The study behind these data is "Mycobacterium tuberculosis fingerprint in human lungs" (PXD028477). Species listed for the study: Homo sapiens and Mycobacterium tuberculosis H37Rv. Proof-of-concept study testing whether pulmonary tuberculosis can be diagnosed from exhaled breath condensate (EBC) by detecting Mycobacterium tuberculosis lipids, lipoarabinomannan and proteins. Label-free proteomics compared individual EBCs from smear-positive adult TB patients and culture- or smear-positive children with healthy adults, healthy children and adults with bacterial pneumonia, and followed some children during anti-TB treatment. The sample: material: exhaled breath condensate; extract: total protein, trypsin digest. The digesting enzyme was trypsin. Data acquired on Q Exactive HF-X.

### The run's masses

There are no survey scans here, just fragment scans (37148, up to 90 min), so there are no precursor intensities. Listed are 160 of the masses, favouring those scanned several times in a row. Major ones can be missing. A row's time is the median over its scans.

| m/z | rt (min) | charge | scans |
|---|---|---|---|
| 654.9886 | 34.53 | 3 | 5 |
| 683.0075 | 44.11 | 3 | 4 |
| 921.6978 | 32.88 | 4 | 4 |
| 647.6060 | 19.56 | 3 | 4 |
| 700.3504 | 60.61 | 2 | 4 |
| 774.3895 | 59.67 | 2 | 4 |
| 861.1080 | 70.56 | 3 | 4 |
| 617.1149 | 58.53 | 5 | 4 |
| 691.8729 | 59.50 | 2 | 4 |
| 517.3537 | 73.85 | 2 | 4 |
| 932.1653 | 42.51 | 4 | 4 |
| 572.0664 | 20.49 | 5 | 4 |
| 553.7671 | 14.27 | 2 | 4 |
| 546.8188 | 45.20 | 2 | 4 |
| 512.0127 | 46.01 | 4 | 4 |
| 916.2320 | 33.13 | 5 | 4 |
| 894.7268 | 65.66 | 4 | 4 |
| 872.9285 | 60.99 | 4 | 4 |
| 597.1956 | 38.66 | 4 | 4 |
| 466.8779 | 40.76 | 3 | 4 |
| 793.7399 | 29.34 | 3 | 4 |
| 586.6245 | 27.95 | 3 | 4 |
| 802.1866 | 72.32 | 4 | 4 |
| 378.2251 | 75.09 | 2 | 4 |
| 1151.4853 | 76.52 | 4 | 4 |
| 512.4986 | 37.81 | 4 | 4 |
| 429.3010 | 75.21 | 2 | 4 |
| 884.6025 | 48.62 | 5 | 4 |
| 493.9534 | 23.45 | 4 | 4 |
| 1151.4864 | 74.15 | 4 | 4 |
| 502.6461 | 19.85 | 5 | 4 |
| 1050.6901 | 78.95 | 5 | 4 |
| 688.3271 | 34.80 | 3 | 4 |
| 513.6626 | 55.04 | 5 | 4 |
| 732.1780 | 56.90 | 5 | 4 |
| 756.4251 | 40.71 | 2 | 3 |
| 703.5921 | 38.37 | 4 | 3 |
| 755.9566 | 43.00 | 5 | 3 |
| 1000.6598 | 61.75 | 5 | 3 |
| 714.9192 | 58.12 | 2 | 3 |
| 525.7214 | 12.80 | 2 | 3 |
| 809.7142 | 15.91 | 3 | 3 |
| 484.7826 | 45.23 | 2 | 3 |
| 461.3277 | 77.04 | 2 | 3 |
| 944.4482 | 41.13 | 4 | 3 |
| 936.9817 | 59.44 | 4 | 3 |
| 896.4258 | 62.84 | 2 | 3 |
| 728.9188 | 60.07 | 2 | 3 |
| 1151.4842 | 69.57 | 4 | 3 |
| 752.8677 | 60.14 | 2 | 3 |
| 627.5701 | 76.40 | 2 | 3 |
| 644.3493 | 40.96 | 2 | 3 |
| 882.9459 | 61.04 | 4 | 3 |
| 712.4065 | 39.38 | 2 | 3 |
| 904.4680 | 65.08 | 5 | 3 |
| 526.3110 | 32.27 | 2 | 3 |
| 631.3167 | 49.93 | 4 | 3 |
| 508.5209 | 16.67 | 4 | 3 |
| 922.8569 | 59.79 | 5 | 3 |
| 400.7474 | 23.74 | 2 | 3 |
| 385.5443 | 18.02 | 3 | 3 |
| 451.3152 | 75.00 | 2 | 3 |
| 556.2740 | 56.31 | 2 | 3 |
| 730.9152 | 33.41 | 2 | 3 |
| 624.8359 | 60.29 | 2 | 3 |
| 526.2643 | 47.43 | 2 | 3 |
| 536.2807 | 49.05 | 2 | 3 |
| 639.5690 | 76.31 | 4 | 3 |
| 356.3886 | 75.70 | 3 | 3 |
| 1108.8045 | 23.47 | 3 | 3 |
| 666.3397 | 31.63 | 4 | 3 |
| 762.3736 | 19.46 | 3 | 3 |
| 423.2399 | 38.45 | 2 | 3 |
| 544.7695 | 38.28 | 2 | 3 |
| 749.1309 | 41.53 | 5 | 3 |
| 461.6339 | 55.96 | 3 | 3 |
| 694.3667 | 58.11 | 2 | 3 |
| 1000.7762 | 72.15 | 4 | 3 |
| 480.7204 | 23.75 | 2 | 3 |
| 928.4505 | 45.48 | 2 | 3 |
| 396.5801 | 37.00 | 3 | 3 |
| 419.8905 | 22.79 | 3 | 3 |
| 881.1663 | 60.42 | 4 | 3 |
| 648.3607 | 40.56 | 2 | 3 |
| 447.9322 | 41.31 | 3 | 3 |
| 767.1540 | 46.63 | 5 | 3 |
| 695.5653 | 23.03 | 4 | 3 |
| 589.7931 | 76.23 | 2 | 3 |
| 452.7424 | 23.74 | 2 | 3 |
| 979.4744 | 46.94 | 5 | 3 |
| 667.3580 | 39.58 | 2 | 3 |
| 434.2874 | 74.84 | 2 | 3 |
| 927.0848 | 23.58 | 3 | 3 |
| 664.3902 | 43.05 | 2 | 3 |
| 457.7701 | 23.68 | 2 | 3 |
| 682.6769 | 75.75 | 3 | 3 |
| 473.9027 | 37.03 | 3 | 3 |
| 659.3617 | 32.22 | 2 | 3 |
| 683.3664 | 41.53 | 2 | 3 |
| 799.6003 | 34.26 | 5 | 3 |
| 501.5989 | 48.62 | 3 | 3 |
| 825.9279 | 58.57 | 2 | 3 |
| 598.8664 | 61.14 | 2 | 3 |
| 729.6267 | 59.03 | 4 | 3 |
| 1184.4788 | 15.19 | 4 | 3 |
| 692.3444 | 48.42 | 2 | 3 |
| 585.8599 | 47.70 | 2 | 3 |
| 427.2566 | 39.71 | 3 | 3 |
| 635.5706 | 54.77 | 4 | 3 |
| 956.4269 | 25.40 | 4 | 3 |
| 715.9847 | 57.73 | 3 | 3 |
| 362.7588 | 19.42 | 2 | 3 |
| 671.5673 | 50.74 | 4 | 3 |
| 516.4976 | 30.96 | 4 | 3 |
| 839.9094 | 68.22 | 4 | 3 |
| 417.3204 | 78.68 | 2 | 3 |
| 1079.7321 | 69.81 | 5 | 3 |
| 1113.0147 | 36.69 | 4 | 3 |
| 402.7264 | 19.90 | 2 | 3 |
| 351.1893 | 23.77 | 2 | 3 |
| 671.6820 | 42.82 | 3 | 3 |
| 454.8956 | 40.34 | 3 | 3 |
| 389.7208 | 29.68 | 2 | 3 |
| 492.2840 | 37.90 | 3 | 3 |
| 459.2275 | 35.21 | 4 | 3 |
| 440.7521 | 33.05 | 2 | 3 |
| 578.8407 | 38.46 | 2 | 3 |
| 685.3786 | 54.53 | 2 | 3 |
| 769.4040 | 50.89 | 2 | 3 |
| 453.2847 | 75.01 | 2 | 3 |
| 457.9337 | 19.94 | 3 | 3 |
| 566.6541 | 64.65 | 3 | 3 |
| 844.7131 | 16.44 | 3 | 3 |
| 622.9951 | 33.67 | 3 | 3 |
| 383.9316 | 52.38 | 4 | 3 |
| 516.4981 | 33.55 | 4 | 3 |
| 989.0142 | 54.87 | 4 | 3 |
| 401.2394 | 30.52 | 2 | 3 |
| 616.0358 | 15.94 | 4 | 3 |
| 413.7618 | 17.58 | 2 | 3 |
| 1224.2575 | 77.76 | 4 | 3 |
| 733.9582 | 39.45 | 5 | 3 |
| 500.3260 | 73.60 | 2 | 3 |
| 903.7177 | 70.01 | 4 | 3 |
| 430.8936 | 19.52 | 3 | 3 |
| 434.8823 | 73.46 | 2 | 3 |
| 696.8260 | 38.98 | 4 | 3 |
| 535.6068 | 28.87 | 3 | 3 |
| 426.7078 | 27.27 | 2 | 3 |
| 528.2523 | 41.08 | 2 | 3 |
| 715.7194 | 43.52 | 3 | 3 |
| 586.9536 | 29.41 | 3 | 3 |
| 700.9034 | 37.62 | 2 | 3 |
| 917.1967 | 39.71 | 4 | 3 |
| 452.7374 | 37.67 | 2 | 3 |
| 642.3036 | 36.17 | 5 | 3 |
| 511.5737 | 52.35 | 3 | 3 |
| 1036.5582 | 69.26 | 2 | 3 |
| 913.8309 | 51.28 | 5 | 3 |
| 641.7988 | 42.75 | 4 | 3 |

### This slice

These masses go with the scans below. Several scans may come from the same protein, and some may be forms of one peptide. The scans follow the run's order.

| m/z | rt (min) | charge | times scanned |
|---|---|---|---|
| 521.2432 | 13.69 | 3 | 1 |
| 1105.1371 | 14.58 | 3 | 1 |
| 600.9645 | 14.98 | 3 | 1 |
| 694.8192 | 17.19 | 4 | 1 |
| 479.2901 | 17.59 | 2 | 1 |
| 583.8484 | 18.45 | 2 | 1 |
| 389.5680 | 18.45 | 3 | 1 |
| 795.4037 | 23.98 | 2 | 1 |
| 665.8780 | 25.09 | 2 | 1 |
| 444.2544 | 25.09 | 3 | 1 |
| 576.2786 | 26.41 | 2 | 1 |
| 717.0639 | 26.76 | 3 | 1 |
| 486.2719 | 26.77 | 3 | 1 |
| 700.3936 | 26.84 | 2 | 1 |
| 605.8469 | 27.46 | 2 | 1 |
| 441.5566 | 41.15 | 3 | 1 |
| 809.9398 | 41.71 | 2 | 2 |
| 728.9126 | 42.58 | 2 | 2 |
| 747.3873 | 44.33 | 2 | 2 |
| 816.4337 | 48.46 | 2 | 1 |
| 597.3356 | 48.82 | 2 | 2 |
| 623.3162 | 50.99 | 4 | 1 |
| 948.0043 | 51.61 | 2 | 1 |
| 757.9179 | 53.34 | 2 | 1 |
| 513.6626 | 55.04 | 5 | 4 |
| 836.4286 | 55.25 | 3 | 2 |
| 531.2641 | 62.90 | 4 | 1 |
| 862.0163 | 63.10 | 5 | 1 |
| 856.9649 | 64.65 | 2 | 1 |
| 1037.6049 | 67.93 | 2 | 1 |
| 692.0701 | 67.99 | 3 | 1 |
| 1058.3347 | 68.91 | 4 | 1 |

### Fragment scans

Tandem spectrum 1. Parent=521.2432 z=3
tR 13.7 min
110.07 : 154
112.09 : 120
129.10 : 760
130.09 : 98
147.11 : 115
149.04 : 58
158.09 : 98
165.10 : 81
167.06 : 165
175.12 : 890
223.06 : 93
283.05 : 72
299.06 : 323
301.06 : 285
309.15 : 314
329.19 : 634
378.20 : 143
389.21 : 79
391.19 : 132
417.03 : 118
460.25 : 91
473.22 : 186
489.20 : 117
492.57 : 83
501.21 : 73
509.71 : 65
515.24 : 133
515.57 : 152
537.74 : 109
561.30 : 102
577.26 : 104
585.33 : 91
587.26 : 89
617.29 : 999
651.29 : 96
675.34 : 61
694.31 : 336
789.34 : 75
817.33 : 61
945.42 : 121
Top candidate: unassigned

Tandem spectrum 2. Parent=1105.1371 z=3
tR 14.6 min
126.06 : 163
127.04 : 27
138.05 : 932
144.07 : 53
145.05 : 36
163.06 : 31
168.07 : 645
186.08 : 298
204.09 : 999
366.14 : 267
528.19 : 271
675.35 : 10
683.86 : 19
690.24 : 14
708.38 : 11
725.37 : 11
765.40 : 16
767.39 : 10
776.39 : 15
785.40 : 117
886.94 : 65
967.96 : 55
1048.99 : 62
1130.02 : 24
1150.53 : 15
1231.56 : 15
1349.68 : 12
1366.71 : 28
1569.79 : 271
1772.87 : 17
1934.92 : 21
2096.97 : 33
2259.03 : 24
Top candidate: none found

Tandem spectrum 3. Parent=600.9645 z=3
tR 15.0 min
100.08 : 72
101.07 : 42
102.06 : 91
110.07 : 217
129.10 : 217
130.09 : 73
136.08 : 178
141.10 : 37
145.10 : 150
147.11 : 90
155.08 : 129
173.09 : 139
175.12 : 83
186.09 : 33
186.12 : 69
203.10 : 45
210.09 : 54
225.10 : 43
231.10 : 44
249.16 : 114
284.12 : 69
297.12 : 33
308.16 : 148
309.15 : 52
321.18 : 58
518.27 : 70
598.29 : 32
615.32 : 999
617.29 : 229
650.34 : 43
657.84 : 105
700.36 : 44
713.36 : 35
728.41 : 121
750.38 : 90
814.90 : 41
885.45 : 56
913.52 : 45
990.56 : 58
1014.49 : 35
Top candidate: ATEGQGSEQK[Carbamidomethyl]IPGATNR (0.90)
Annotated peaks:
y6	615.32
a2	145.10
y6^2	308.16
b2	173.09
b2-H2O	155.08
y7	728.41
y12^2	657.84
Imm-E	102.06
y14^2	750.38
y1	175.12
y5	518.27
b3-H2O	284.12
y8	913.52
internal-TE-CO	203.10
internal-TE	231.10
Imm-Q	101.07
y15^2	814.90
y13-NH3^2	713.36
internal-GQ	186.09
y6-NH3	598.29

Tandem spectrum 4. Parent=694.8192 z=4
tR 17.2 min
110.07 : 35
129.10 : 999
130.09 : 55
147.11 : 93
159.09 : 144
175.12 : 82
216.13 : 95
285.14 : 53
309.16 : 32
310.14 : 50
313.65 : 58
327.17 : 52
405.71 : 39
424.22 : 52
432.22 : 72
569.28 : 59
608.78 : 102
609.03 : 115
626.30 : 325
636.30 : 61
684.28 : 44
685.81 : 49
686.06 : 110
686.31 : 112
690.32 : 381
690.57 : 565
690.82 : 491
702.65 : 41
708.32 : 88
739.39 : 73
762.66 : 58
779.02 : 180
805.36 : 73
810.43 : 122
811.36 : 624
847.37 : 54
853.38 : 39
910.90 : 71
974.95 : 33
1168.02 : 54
Top candidate: ESKPPDSSKDECM[Oxidation]VKWCAIGHQER (0.70); ESKPPDSSKDECMVKW[Oxidation]CAIGHQER (0.25)
Annotated peaks (top candidate):
y21^3	811.36
prec-NH3^4	690.57
prec-NH3^4 isotope	690.82
prec-H2O^4	690.32
y5	626.30
y20^3	779.02
Imm-W	159.09
y7	810.43
y21^4 isotope	609.03
y21^4	608.78
internal-SK	216.13
y18^3	708.32
y1	175.12
y6	739.39
y3	432.22
y15^2	910.90
b6-H2O	636.30
y4	569.28
y5^2	313.65
y20^2	1168.02
y4^2	285.14
b3-H2O	327.17
b4-H2O	424.22
internal-PPD	310.14
y14^2	853.38
y7^2	405.71
Imm-H	110.07
y16^2	974.95

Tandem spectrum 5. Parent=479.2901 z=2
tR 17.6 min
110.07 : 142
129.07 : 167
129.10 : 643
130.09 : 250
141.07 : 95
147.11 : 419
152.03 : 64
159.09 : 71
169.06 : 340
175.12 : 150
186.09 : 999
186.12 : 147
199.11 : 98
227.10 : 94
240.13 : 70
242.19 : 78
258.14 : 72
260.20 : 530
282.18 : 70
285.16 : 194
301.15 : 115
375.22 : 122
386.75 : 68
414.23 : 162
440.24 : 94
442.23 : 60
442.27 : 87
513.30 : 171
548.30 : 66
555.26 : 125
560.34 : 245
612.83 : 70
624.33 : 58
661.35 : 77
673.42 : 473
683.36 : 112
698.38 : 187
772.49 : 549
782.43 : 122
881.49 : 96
Top candidate: GQVLK[Carbamidomethyl]DLK (0.75)
Annotated peaks:
b2	186.09
y1-H2O	129.10
y6	772.49
y2	260.20
y5	673.42
y1	147.11
b2-NH3	169.06
y1-NH3	130.09
y4	560.34
b3	285.16
b6	698.38
internal-VLK[Carbamidomethyl]D	513.30
internal-LK[Carbamidomethyl]D	414.23
y3	375.22
internal-K[Carbamidomethyl]D	301.15
y7-NH3^2	442.27
y2-H2O	242.19
y6^2	386.75

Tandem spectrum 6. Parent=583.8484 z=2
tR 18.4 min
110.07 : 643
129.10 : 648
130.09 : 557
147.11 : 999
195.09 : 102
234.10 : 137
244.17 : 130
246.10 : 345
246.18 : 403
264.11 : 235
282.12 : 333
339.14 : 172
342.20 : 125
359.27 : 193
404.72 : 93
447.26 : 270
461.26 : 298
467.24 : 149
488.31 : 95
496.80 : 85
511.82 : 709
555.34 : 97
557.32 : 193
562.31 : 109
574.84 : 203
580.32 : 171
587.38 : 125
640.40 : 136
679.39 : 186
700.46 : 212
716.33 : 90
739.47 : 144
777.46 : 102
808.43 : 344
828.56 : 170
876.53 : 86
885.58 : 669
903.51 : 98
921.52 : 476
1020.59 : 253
Top candidate: GSHGKIVELVK (0.99)
Annotated peaks:
y1	147.11
y9^2	511.82
y8	885.58
y1-H2O	129.10
Imm-H	110.07
y1-NH3	130.09
b9	921.52
y2	246.18
b8	808.43
b3	282.12
b9^2	461.26
b10	1020.59
b3-H2O	264.11
y6	700.46
prec-H2O^2	574.84
y3	359.27
b7	679.39
b4	339.14
b6	580.32
y7	828.56
b5	467.24
internal-IVE	342.20
y5	587.38
b6-H2O	562.31
internal-HG	195.09
b9-H2O	903.51
y10^2	555.34
b8^2	404.72

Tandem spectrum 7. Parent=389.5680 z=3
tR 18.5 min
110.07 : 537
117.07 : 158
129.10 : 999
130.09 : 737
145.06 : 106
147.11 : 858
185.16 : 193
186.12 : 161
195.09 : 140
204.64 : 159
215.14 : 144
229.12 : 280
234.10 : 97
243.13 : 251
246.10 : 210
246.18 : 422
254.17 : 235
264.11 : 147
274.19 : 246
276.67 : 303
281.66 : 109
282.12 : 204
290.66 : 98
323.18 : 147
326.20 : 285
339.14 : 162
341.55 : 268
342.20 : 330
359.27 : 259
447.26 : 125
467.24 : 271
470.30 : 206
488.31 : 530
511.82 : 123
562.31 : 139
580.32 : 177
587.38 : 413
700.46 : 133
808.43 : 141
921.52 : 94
Same neutral mass as scan 6, at another charge and at about the same time. Recurring here: that scan's b8, b9, y1, y2, y3, y5, y6 and y9^2.
Top candidate: GSHGKIVELVK (0.99)
Annotated peaks:
y1-H2O	129.10
y1	147.11
y1-NH3	130.09
Imm-H	110.07
y4	488.31
y2	246.18
y5	587.38
internal-IVE	342.20
internal-VE	229.12
b5	467.24
y9^3	341.55
y3	359.27
internal-EL	243.13
y4-H2O	470.30
b3	282.12
b6	580.32
b4	339.14
internal-GK	186.12
a2	117.07
b3-H2O	264.11
internal-HGK	323.18
internal-EL-CO	215.14
b8	808.43
internal-HG	195.09
b6-H2O	562.31
y6	700.46
y9^2	511.82
b6-H2O^2	281.66
b2	145.06
b6^2	290.66
b9	921.52

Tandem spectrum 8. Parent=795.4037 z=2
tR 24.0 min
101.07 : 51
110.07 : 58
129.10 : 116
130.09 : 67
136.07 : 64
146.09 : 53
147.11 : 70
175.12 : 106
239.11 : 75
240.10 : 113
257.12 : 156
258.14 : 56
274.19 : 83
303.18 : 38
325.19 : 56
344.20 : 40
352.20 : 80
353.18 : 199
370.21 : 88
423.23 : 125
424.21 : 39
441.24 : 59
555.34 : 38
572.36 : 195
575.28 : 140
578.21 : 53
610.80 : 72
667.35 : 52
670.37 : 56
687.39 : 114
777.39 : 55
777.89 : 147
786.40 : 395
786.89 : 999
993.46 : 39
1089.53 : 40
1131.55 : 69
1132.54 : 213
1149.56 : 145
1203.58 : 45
Top candidate: QQLAPYSDDLRQR (0.99)
Annotated peaks:
prec-NH3^2	786.89
prec-H2O^2	786.40
y9-NH3	1132.54
b3-NH3	353.18
y4	572.36
b2	257.12
y9	1149.56
y9^2	575.28
b4-H2O	423.23
y5	687.39
b2-NH3	240.10
y1	175.12
b3	370.21
b3-H2O	352.20
b2-H2O	239.11
y10^2	610.80
Imm-Y	136.07
b4	441.24
internal-PYSDD	578.21
y11^2	667.35
a1	101.07
y10-NH3	1203.58
b4-NH3	424.21
y2	303.18
y4-NH3	555.34

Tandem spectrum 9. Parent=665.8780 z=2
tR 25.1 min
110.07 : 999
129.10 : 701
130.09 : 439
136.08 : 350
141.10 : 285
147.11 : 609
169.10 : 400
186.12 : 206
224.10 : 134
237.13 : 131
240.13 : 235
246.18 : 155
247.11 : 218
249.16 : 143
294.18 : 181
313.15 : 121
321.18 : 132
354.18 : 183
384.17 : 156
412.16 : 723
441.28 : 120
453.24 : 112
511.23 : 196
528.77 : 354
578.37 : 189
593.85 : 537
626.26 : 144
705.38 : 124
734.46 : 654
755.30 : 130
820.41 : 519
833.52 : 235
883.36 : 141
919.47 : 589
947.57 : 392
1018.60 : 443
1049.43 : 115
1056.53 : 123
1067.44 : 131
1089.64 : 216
Top candidate: GSPAANVGVK[Carbamidomethyl]VFK (0.75)
Annotated peaks:
y1-H2O	129.10
y6	734.46
y1	147.11
y11^2	593.85
y9	1018.60
y1-NH3	130.09
y8	947.57
y7	833.52
internal-PAA	240.13
y10	1089.64
y4	578.37
internal-PAAN	354.18
y2	294.18
b3-H2O	224.10
b4	313.15
internal-VGVK[Carbamidomethyl]	441.28
internal-PAANV	453.24

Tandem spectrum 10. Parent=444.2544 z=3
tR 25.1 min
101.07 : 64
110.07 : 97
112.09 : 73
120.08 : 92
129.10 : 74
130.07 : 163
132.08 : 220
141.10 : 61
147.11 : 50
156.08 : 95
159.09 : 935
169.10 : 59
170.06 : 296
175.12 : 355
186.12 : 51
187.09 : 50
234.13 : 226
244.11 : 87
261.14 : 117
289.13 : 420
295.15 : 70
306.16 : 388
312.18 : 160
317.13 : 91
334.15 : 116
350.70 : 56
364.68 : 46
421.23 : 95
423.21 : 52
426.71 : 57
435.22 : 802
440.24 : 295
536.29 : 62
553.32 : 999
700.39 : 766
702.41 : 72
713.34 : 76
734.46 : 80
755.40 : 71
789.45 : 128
Top candidate: GSPAANVGVK[Carbamidomethyl]VFK (0.35)
Annotated peaks:
Imm-F	120.08
y6	734.46
y1-H2O	129.10
y1	147.11

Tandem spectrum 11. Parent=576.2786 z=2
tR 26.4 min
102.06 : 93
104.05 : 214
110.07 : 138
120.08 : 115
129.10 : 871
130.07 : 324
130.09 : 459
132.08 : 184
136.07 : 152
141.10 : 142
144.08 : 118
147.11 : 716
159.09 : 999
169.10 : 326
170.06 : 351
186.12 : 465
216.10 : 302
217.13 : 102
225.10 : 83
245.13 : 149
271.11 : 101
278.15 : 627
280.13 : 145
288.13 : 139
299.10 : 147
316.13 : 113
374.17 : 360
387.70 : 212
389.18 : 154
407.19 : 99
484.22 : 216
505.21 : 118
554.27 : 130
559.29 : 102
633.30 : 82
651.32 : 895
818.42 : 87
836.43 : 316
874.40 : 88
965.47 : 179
Top candidate: WEK[Carbamidomethyl]PFEMK (0.75)
Annotated peaks:
Imm-W	159.09
y5	651.32
y1-H2O	129.10
y1	147.11
y2	278.15
y1-NH3	130.09
internal-PFE	374.17
y6	836.43
b3-NH3	484.22
Imm-M	104.05
y7	965.47
y3-H2O	389.18
internal-PF	245.13
a2	288.13
y4	554.27
internal-PFEM	505.21
Imm-F	120.08
b2	316.13
internal-PF-CO	217.13
internal-EK[Carbamidomethyl]PF	559.29
y3	407.19
Imm-E	102.06
b6	874.40
y6-H2O	818.42
y5-H2O	633.30

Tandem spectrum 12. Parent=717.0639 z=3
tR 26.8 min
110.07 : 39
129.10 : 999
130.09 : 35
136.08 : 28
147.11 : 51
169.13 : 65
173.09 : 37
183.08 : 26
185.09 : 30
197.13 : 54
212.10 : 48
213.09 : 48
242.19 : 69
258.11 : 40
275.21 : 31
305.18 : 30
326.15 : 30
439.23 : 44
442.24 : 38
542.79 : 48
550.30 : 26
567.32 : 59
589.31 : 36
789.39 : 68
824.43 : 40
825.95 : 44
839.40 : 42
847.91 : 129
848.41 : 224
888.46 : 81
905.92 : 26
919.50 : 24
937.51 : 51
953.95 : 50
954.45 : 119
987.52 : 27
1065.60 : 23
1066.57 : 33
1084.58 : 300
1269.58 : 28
Top candidate: EAGLKPNNLKPVVAEFHGTK (0.99)
Annotated peaks:
y1-H2O	129.10
y10	1084.58
y8	888.46
y7	789.39
internal-PNNLK	567.32
y1	147.11
b9	937.51
y10^2	542.79
y15^2	825.95
internal-PNNL	439.23
b3	258.11
b8	824.43
Imm-H	110.07
y4	442.24
a2	173.09
y5	589.31
y1-NH3	130.09
y10-H2O	1066.57
internal-PNN	326.15
y3	305.18
y9	987.52
b2-H2O	183.08
b9-H2O	919.50
b10	1065.60

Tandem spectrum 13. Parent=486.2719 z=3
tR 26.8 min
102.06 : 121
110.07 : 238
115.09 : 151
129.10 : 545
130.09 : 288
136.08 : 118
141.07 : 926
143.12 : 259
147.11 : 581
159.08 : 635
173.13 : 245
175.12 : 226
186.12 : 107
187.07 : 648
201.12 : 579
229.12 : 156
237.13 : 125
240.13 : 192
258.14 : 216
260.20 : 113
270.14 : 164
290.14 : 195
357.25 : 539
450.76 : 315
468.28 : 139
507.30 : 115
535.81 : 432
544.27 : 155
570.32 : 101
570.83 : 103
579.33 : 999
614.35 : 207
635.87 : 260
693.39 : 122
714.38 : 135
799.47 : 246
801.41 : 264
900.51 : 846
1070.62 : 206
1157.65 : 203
Top candidate: ADLSGITK[Carbamidomethyl]EQPLK (0.75)
Annotated peaks:
y10^2	579.33
y7	900.51
b2	187.07
a2	159.08
y1	147.11
internal-LS	201.12
y1-H2O	129.10
y3	357.25
y9^2	535.81
y7^2	450.76
y1-NH3	130.09
y11^2	635.87
y6	799.47
internal-LS-CO	173.13
internal-LSG	258.14
y5	614.35
y9	1070.62
y10	1157.65
internal-LSG-H2O	240.13
internal-DL	229.12
internal-TK[Carbamidomethyl]EQ	544.27
y4-NH3	468.28
y12^2	693.39
Imm-E	102.06
y8^2	507.30
y2	260.20
y10-H2O^2 isotope	570.83
y10-H2O^2	570.32

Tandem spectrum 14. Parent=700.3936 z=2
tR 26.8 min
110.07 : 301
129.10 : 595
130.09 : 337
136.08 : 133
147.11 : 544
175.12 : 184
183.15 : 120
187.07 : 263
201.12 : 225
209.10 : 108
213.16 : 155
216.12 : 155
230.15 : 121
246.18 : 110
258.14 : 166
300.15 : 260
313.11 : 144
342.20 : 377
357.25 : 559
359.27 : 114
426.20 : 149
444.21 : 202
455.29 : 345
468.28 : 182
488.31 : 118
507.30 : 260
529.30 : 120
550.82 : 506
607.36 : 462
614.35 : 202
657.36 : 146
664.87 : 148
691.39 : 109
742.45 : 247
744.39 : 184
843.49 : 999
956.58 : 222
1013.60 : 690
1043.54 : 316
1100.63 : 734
Top candidate: ADLSGITKEQPLK (0.99)
Annotated peaks:
y7	843.49
y10	1100.63
y9	1013.60
y1-H2O	129.10
y3	357.25
y1	147.11
y10^2	550.82
y11^2	607.36
y1-NH3	130.09
b10	1043.54
b2	187.07
b3	300.15
y9^2	507.30
y6	742.45
internal-LS	201.12
y8	956.58
b5	444.21
y5	614.35
y4-NH3	468.28
internal-KE	258.14
b5-H2O	426.20
y12^2	664.87
internal-TK	230.15
prec-H2O^2	691.39

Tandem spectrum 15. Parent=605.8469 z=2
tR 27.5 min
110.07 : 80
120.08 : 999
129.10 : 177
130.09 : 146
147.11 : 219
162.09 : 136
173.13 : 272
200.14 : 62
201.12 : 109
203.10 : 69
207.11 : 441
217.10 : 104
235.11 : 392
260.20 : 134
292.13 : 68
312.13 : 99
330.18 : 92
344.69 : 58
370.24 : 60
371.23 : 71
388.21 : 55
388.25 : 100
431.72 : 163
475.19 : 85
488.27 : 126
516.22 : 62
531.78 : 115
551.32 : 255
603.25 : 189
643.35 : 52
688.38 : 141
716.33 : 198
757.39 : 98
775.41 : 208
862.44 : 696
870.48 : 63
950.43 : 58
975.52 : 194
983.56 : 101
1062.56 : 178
Top candidate: QVLLNGVQPSR (0.90)
Annotated peaks:
b5-NH3	551.32
y9	983.56
y7	757.39
y8	870.48
a2	200.14
y6	643.35
Likely interfering peptide: FSISSHYQLK, 2+, precursor 605.32. Ions: y1 147.11, b2 235.11, y2 260.20, y3 388.25, y5 688.38, y6 775.41, y7 862.44, b8 950.43, y8 975.52, y9 1062.56

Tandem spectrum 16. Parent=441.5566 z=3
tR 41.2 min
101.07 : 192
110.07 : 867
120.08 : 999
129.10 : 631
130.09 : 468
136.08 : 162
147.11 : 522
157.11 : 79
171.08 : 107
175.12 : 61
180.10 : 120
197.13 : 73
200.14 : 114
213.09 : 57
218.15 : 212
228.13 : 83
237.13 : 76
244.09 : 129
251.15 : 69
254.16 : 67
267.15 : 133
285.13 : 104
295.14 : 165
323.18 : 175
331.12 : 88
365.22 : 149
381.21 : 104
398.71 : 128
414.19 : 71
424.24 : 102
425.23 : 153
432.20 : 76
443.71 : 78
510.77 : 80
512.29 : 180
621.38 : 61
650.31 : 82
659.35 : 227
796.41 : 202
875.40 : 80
Top candidate: T[Dehydrated]SDQIHFFFAK (0.40); TS[Dehydrated]DQIHFFFAK (0.30); TSD[Dehydrated]QIHFFFAK (0.15)
Annotated peaks (top candidate):
Imm-F	120.08
Imm-H	110.07
y1-H2O	129.10
y1	147.11
y1-NH3	130.09
y5	659.35
y2	218.15
y6	796.41
Imm-Q	101.07
y4	512.29
internal-FF	295.14
y3	365.22
internal-FF-CO	267.15
internal-DQ	244.09
y6^2	398.71
y2-H2O	200.14
b2	171.08
internal-HF	285.13
internal-SDQ	331.12
y8-NH3^2	510.77
internal-HFF	432.20
internal-IH	251.15

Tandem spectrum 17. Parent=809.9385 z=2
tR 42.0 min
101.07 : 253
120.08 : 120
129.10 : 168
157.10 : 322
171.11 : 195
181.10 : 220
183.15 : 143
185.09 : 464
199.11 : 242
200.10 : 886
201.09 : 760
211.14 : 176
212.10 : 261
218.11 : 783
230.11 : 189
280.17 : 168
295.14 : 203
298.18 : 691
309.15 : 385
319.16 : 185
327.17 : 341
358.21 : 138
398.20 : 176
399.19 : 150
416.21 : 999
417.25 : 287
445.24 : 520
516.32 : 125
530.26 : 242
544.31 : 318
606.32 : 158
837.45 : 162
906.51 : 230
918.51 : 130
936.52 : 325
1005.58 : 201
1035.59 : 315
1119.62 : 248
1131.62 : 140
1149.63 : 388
Top candidate: SPLFVGK[Hex]VVNPTQA (0.90)
Annotated peaks:
y4	416.21
y2-H2O	200.10
y2	218.11
y2-NH3	201.09
b3	298.18
b4	445.24
b2	185.09
internal-PTQ-H2O	309.15
internal-PTQ	327.17
a2	157.10
b5	544.31
a4	417.25
internal-NP	212.10
Imm-Q	101.07
internal-PT	199.11
y5	530.26
internal-PT-H2O	181.10
internal-PT-CO	171.11
internal-TQ	230.11
y3	319.16
internal-PL	211.14
y4-H2O	398.20
b3-H2O	280.17
y4-NH3	399.19
internal-PL-CO	183.15
internal-PLF	358.21
a5	516.32
Imm-F	120.08

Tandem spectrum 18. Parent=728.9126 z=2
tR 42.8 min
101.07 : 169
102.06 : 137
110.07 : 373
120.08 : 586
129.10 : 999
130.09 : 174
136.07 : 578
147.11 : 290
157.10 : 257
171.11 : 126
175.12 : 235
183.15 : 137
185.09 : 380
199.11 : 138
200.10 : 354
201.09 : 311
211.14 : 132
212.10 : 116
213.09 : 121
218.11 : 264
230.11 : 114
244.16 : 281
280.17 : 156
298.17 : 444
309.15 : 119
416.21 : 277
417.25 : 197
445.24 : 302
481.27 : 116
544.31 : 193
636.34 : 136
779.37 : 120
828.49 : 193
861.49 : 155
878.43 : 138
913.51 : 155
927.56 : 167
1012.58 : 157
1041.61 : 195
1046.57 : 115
Compared with scan 17, this peptide measures about 162.05 Da lighter. Shared peaks include scan 17's b2, b3, b4, b5, y2 and y4.
Top candidate: SPLFVGKVVNPTQA (0.99)
Annotated peaks:
Imm-F	120.08
b3	298.17
b2	185.09
y2-H2O	200.10
y2-NH3	201.09
b4	445.24
y4	416.21
y2	218.11
a2	157.10
a4	417.25
b10	1041.61
b5	544.31
b8	828.49
Imm-Q	101.07
b9	927.56
y10	1012.58
b3-H2O	280.17
y9	913.51
internal-PT	199.11
internal-PL-CO	183.15
internal-PL	211.14
internal-PT-CO	171.11
internal-NP	212.10
internal-TQ	230.11

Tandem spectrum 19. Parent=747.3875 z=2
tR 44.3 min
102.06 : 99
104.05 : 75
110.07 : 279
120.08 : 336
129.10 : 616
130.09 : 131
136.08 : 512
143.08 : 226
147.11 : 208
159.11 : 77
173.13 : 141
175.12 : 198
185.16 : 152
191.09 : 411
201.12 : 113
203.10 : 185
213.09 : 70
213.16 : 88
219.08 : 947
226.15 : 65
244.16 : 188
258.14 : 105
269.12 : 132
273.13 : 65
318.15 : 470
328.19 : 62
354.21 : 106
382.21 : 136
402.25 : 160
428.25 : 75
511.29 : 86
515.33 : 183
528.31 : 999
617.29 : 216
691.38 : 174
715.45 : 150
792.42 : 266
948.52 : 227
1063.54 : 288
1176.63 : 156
Top candidate: SMVIDGVTYPGNIK (0.99)
Annotated peaks:
y5	528.31
b2	219.08
y1-H2O	129.10
Imm-Y	136.08
b3	318.15
a2	191.09
y10	1063.54
y7	792.42
y9	948.52
y1	147.11
y6	691.38
y11	1176.63
internal-VI-CO	185.16
internal-VT-CO	173.13
internal-PGNI	382.21
internal-PGN	269.12
y1-NH3	130.09
internal-VT	201.12
internal-GVT	258.14
internal-VI	213.16
y5-NH3	511.29
Imm-M	104.05
internal-VID	328.19

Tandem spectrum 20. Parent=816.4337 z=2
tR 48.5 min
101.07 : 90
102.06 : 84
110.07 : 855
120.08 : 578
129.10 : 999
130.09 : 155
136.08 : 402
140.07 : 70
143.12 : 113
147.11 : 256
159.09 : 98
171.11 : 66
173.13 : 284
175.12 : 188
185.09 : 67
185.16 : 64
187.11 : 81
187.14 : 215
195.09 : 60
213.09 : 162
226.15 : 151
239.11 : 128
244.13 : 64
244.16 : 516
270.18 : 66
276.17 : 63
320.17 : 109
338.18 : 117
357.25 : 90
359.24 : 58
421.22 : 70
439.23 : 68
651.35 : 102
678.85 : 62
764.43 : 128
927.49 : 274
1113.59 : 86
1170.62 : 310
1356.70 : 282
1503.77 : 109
Top candidate: KFWGK[Carboxymethyl]YLYEIAR (0.75)
Annotated peaks:
Imm-F	120.08
Imm-Y	136.08
y9	1170.62
y10	1356.70
y7	927.49
y1	175.12
y6	764.43
y11	1503.77
y5	651.35
Imm-W	159.09
y8	1113.59
Imm-E	102.06
b2	276.17
y10^2	678.85
y3	359.24

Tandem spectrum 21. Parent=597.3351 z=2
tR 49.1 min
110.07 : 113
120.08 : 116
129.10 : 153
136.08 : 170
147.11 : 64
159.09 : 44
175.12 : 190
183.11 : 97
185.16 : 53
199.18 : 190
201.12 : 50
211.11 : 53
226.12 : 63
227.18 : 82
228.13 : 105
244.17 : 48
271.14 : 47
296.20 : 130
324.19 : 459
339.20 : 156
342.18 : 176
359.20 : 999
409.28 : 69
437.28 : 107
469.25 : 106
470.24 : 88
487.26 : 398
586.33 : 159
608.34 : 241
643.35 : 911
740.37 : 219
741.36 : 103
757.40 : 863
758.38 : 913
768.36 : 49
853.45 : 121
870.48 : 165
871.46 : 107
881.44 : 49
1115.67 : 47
Relative to scan 15, this peptide measures about 17.02 Da lighter. Recurring here: scan 15's y6, y7 and y8.
Top candidate: [Gln->pyro-Glu]-QVLLNGVQPSR (0.99)
Annotated peaks:
y3	359.20
y6	643.35
y7	757.40
b3	324.19
y4	487.26
b6	608.34
y7-NH3	740.37
y1	175.12
internal-LL-CO	199.18
y3-NH3	342.18
y8	870.48
y5	586.33
a3	296.20
y8-NH3	853.45
b4	437.28
y4-H2O	469.25
internal-LN	228.13
a2	183.11
y4-NH3	470.24
internal-LL	227.18
a4	409.28
internal-QP	226.12
b2	211.11
internal-NGV	271.14

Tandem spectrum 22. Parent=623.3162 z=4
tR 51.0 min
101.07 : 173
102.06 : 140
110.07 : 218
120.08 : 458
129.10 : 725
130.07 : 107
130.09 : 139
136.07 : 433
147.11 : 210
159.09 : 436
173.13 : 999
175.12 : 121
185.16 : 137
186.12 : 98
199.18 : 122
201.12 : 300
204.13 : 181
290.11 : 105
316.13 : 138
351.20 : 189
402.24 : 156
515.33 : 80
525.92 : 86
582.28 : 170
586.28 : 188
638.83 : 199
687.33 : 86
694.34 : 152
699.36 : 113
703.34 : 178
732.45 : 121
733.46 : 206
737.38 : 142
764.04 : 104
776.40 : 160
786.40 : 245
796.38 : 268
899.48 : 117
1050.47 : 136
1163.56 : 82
Top candidate: TVGGKEDVIWELLN[Ammonia-loss]HAQEHFGK (0.45); TVGGKEDVIWELLNHAQ[Ammonia-loss]EHFGK (0.25)
Annotated peaks (top candidate):
a2	173.13
y1-H2O	129.10
Imm-F	120.08
Imm-W	159.09
b2	201.12
y13^2	796.38
b8	786.40
Imm-H	110.07
y1	147.11
y11^2	638.83
y3	351.20
y2	204.13
y12^2	703.34
Imm-Q	101.07
y10^2	582.28
y12-H2O^2	694.34
Imm-E	102.06
y1-NH3	130.09
internal-WE	316.13
y9	1050.47
b9	899.48
y20^3	764.04
y2-H2O	186.12
b7	687.33
y10	1163.56

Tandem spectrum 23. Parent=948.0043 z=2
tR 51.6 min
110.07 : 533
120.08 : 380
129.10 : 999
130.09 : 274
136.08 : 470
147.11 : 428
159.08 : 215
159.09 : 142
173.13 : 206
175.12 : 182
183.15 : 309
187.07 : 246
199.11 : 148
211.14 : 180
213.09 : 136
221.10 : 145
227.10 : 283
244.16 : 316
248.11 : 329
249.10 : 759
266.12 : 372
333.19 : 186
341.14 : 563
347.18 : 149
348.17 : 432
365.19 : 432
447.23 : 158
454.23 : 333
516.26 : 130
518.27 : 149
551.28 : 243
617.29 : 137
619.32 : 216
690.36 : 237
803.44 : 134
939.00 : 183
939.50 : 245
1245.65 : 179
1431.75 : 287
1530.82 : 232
Top candidate: QHVVSVEEALLATGQWK (0.99)
From: Thrombospondin-1 (THBS1, P07996)
Annotated peaks:
y1-H2O	129.10
b2-NH3	249.10
Imm-H	110.07
b3-NH3	348.17
b3	365.19
y1	147.11
b2	266.12
b2-H2O	248.11
y13	1431.75
y1-NH3	130.09
prec-NH3^2	939.50
y6	690.36
y14	1530.82
y5	619.32
internal-TG	159.08
y2	333.19
prec-H2O^2	939.00
y11	1245.65
b4-NH3	447.23
b3-H2O	347.18
y4	518.27
Imm-W	159.09
y7	803.44

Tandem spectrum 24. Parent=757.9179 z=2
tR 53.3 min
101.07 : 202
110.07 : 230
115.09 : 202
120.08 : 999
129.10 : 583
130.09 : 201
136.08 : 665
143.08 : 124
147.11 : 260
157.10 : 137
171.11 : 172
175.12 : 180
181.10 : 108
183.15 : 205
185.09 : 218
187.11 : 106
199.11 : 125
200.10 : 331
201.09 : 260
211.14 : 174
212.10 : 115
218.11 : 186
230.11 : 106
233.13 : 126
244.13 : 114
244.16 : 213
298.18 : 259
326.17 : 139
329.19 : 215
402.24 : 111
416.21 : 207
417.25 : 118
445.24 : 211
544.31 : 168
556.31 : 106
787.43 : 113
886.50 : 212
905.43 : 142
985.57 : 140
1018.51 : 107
Relative to scan 18, the neutral mass is about 58.01 Da heavier. Recurring here: scan 18's b2, b3, b4, b5, y2 and y4. Shifted by that mass: that scan's b8 to 886.50, b9 to 985.57.
Top candidate: SPLFVGK[Carboxymethyl]VVNPTQA (0.75)
Annotated peaks:
Imm-F	120.08
y2-H2O	200.10
y2-NH3	201.09
b3	298.18
b2	185.09
b8	886.50
b4	445.24
y4	416.21
Imm-Q	101.07
y2	218.11
b5	544.31
b9	985.57
a2	157.10
a4	417.25
b7	787.43

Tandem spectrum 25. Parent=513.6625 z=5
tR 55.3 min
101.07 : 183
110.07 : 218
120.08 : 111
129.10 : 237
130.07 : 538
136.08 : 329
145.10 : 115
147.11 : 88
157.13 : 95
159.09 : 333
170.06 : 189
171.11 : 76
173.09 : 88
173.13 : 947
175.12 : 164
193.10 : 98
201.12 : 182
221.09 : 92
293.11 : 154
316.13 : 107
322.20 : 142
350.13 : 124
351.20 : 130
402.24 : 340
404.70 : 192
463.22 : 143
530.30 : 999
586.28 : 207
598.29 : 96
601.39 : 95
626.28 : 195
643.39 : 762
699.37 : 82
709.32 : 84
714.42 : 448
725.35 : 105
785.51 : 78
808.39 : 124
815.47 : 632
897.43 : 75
Top candidate: unassigned

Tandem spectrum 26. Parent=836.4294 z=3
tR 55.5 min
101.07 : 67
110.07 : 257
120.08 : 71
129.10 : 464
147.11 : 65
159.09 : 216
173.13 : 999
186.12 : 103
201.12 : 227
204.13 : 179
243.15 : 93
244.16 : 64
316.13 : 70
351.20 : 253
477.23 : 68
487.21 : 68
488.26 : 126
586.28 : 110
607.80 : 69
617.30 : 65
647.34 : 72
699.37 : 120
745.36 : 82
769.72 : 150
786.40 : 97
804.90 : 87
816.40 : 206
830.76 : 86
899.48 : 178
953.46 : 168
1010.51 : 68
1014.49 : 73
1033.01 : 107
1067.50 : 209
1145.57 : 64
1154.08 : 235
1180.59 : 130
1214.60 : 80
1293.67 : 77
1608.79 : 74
Top candidate: TVGGKEDVIWELLNHAQEHFGK (0.99)
Annotated peaks:
a2	173.13
y1-H2O	129.10
Imm-H	110.07
y3	351.20
y20^2	1154.08
b2	201.12
Imm-W	159.09
y9	1067.50
y7	816.40
y2	204.13
b9	899.48
y8	953.46
y20^3	769.72
y10	1180.59
y4	488.26
y17^2	1033.01
y2-H2O	186.12
b8	786.40
internal-GGK	243.15
y13^2	804.90
prec-NH3^3	830.76
y6	745.36
b11	1214.60
y11	1293.67
y13	1608.79
y11^2	647.34
Imm-F	120.08
internal-WE	316.13
b11^2	607.80
y8^2	477.23
b18^2	1010.51
Imm-Q	101.07
y1	147.11
y5	617.30
y20-NH3^2	1145.57

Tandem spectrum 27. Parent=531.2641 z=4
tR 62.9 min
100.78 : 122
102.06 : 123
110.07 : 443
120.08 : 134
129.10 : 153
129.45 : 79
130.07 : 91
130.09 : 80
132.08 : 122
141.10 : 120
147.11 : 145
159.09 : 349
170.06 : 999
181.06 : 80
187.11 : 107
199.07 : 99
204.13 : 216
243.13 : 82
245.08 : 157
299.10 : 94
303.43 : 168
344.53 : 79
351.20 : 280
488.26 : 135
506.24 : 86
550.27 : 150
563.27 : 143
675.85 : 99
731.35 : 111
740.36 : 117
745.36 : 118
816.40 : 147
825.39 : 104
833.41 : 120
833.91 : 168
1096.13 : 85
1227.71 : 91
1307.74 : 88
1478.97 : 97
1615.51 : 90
Against scan 26, the neutral mass is about 385.24 Da lighter. Shared peaks include that scan's y1, y2, y3, y4, y6 and y7.
Top candidate: EDVIWELLNH[Carbamidomethyl]AQEHFGK (0.70)
Annotated peaks:
Imm-H	110.07
Imm-W	159.09
y3	351.20
y2	204.13
y13^2 isotope	833.91
b2	245.08
y1-H2O	129.10
y7	816.40
y1	147.11
y4	488.26
Imm-F	120.08
a1	102.06
y13^2	833.41
y6	745.36
y12^2	740.36
y12-H2O^2	731.35
y2-NH3	187.11
y11^2	675.85
internal-EL	243.13
y1-NH3	130.09

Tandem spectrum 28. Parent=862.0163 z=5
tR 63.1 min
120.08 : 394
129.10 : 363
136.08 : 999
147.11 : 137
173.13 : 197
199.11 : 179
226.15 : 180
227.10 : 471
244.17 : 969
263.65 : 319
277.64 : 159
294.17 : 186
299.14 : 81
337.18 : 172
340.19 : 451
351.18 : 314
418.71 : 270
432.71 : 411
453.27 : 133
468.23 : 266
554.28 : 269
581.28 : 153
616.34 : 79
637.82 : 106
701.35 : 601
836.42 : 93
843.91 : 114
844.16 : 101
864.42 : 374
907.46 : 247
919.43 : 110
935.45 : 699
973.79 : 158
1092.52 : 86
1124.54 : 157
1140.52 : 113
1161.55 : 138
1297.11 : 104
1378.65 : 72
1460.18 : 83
Top candidate: MGYLKRNGDGS[Dehydrated]LLYSVVNTAEPDADEEETHPVDLSSLSSK (0.20); MGYLKRNGD[Dehydrated]GSLLYSVVNTAEPDADEEETHPVDLSSLSSK (0.15)
From: Bromodomain-containing protein 9 (BRD9, Q9H8M2), if the peptide is right
Annotated peaks (top candidate):
Imm-Y	136.08
y1-H2O	129.10
y27^3	973.79
b11^2	581.28
b11	1161.55
y1	147.11
y26^3	919.43
b12^2	637.82
b10	1092.52
y27^2	1460.18
y26^2	1378.65

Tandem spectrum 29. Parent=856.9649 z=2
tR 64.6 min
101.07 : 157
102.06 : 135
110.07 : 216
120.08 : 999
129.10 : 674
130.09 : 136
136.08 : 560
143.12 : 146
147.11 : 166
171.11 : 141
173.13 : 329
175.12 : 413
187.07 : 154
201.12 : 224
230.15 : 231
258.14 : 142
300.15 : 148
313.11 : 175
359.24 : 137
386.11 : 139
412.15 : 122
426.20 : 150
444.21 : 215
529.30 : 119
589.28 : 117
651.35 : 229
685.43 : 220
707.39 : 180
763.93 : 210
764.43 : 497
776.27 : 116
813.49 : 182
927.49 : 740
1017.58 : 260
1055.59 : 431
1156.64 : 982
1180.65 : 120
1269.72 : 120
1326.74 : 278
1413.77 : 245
Top candidate: not identified

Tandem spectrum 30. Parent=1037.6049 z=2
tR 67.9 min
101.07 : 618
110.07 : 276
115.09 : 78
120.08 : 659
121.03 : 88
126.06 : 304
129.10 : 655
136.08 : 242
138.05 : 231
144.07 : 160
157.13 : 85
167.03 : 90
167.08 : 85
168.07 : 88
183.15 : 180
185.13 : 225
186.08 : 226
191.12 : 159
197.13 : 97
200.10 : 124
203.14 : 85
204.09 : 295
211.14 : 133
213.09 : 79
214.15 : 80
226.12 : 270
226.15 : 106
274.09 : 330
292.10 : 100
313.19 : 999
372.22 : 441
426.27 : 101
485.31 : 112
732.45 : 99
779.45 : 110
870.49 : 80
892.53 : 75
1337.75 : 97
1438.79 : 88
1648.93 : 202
Top candidate: IAQLPLTGSTSIIFFLPQK (0.99)
Annotated peaks:
b3	313.19
Imm-F	120.08
y1-H2O	129.10
Imm-Q	101.07
y3	372.22
b2	185.13
y15	1648.93
y4	485.31
y6	779.45
b4	426.27
y12	1337.75
y13	1438.79
a2	157.13
y7	892.53

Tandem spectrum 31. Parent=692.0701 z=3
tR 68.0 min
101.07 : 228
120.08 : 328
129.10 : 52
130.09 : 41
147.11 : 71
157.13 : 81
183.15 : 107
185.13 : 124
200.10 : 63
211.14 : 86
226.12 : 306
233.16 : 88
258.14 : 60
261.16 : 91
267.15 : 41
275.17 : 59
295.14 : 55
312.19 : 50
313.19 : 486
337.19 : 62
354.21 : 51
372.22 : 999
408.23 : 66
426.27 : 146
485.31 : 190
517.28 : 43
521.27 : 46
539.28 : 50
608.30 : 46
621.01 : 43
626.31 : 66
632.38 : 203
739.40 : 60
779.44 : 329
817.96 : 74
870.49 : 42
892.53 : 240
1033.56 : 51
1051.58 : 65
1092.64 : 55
Same neutral mass as scan 30, at another charge and at about the same time. The peaks in common include that scan's b2, b3, b4, y3, y4, y6 and y7.
Top candidate: IAQLPLTGSTSIIFFLPQK (0.99)
Annotated peaks:
y3	372.22
b3	313.19
y6	779.44
Imm-F	120.08
internal-PQ	226.12
y7	892.53
Imm-Q	101.07
y5	632.38
y4	485.31
b4	426.27
b2	185.13
internal-LP-CO	183.15
internal-IF	261.16
internal-IF-CO	233.16
internal-LP	211.14
a2	157.13
y1	147.11
internal-IFF	408.23
b11-H2O	1051.58
internal-AQ	200.10
y2-NH3	258.14
y2	275.17
internal-FF	295.14
y9	1092.64
y1-H2O	129.10
y3-H2O	354.21
internal-PLT	312.19
y1-NH3	130.09
internal-FF-CO	267.15

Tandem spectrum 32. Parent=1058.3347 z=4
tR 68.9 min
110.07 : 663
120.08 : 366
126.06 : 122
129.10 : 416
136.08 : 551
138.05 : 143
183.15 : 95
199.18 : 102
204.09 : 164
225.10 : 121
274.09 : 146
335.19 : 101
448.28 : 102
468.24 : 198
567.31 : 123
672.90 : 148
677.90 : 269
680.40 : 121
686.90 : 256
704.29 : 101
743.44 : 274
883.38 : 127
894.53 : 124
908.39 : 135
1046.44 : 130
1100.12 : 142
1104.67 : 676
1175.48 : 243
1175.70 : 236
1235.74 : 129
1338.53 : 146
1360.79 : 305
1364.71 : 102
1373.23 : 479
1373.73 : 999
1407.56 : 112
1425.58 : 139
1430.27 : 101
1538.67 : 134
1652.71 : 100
Top candidate: LLSHSLLVTLASHLPSDFTPAVHASLDKFLANVSTVLTSK (0.60)
Annotated peaks:
y26^2 isotope	1373.73
Imm-H	110.07
y26^2	1373.23
y1-H2O	129.10
Imm-F	120.08
b14^2	743.44
b13-H2O^2	677.90
b13^2	686.90
b12	1235.74
a2	199.18
y4	448.28
y26-NH3^2	1364.71
y3	335.19

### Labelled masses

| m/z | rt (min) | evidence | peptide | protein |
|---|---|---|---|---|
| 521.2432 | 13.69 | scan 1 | not assigned | - |
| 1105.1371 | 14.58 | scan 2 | not assigned | - |
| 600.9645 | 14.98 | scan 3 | ATEGQGSEQK[Carbamidomethyl]IPGATNR | - |
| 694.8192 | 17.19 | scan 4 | ESKPPDSSKDECM[Oxidation]VKWCAIGHQER (site uncertain) | - |
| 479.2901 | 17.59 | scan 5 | GQVLK[Carbamidomethyl]DLK (uncertain) | - |
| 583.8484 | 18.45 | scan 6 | GSHGKIVELVK | - |
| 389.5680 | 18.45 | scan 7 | GSHGKIVELVK | - |
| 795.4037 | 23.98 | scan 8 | QQLAPYSDDLRQR | - |
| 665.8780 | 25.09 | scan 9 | GSPAANVGVK[Carbamidomethyl]VFK (uncertain) | - |
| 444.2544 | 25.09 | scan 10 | GSPAANVGVK[Carbamidomethyl]VFK (only a guess) | - |
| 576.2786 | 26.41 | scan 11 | WEK[Carbamidomethyl]PFEMK (uncertain) | - |
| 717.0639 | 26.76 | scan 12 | EAGLKPNNLKPVVAEFHGTK | - |
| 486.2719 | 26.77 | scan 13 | ADLSGITK[Carbamidomethyl]EQPLK (uncertain) | - |
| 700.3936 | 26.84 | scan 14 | ADLSGITKEQPLK | - |
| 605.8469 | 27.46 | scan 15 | QVLLNGVQPSR | - |
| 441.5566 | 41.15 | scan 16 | T[Dehydrated]SDQIHFFFAK (site uncertain) | - |
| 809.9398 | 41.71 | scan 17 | SPLFVGK[Hex]VVNPTQA | - |
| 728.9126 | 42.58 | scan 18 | SPLFVGKVVNPTQA | - |
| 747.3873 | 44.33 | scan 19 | SMVIDGVTYPGNIK | - |
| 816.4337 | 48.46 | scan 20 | KFWGK[Carboxymethyl]YLYEIAR (uncertain) | - |
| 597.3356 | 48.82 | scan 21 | [Gln->pyro-Glu]-QVLLNGVQPSR | - |
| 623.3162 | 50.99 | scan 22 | TVGGKEDVIWELLN[Ammonia-loss]HAQEHFGK (only a guess) | - |
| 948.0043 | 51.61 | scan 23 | QHVVSVEEALLATGQWK | THBS1 |
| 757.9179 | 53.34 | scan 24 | SPLFVGK[Carboxymethyl]VVNPTQA (uncertain) | - |
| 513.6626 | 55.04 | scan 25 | not assigned | - |
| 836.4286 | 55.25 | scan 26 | TVGGKEDVIWELLNHAQEHFGK | - |
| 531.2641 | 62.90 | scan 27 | EDVIWELLNH[Carbamidomethyl]AQEHFGK (uncertain) | - |
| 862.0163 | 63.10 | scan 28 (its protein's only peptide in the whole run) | MGYLKRNGDGS[Dehydrated]LLYSVVNTAEPDADEEETHPVDLSSLSSK (only a guess) | BRD9, if the peptide is right (rests on one peptide) |
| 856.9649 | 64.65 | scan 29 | not assigned | - |
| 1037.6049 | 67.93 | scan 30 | IAQLPLTGSTSIIFFLPQK | - |
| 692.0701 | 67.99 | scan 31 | IAQLPLTGSTSIIFFLPQK | - |
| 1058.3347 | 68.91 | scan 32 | LLSHSLLVTLASHLPSDFTPAVHASLDKFLANVSTVLTSK (uncertain) | - |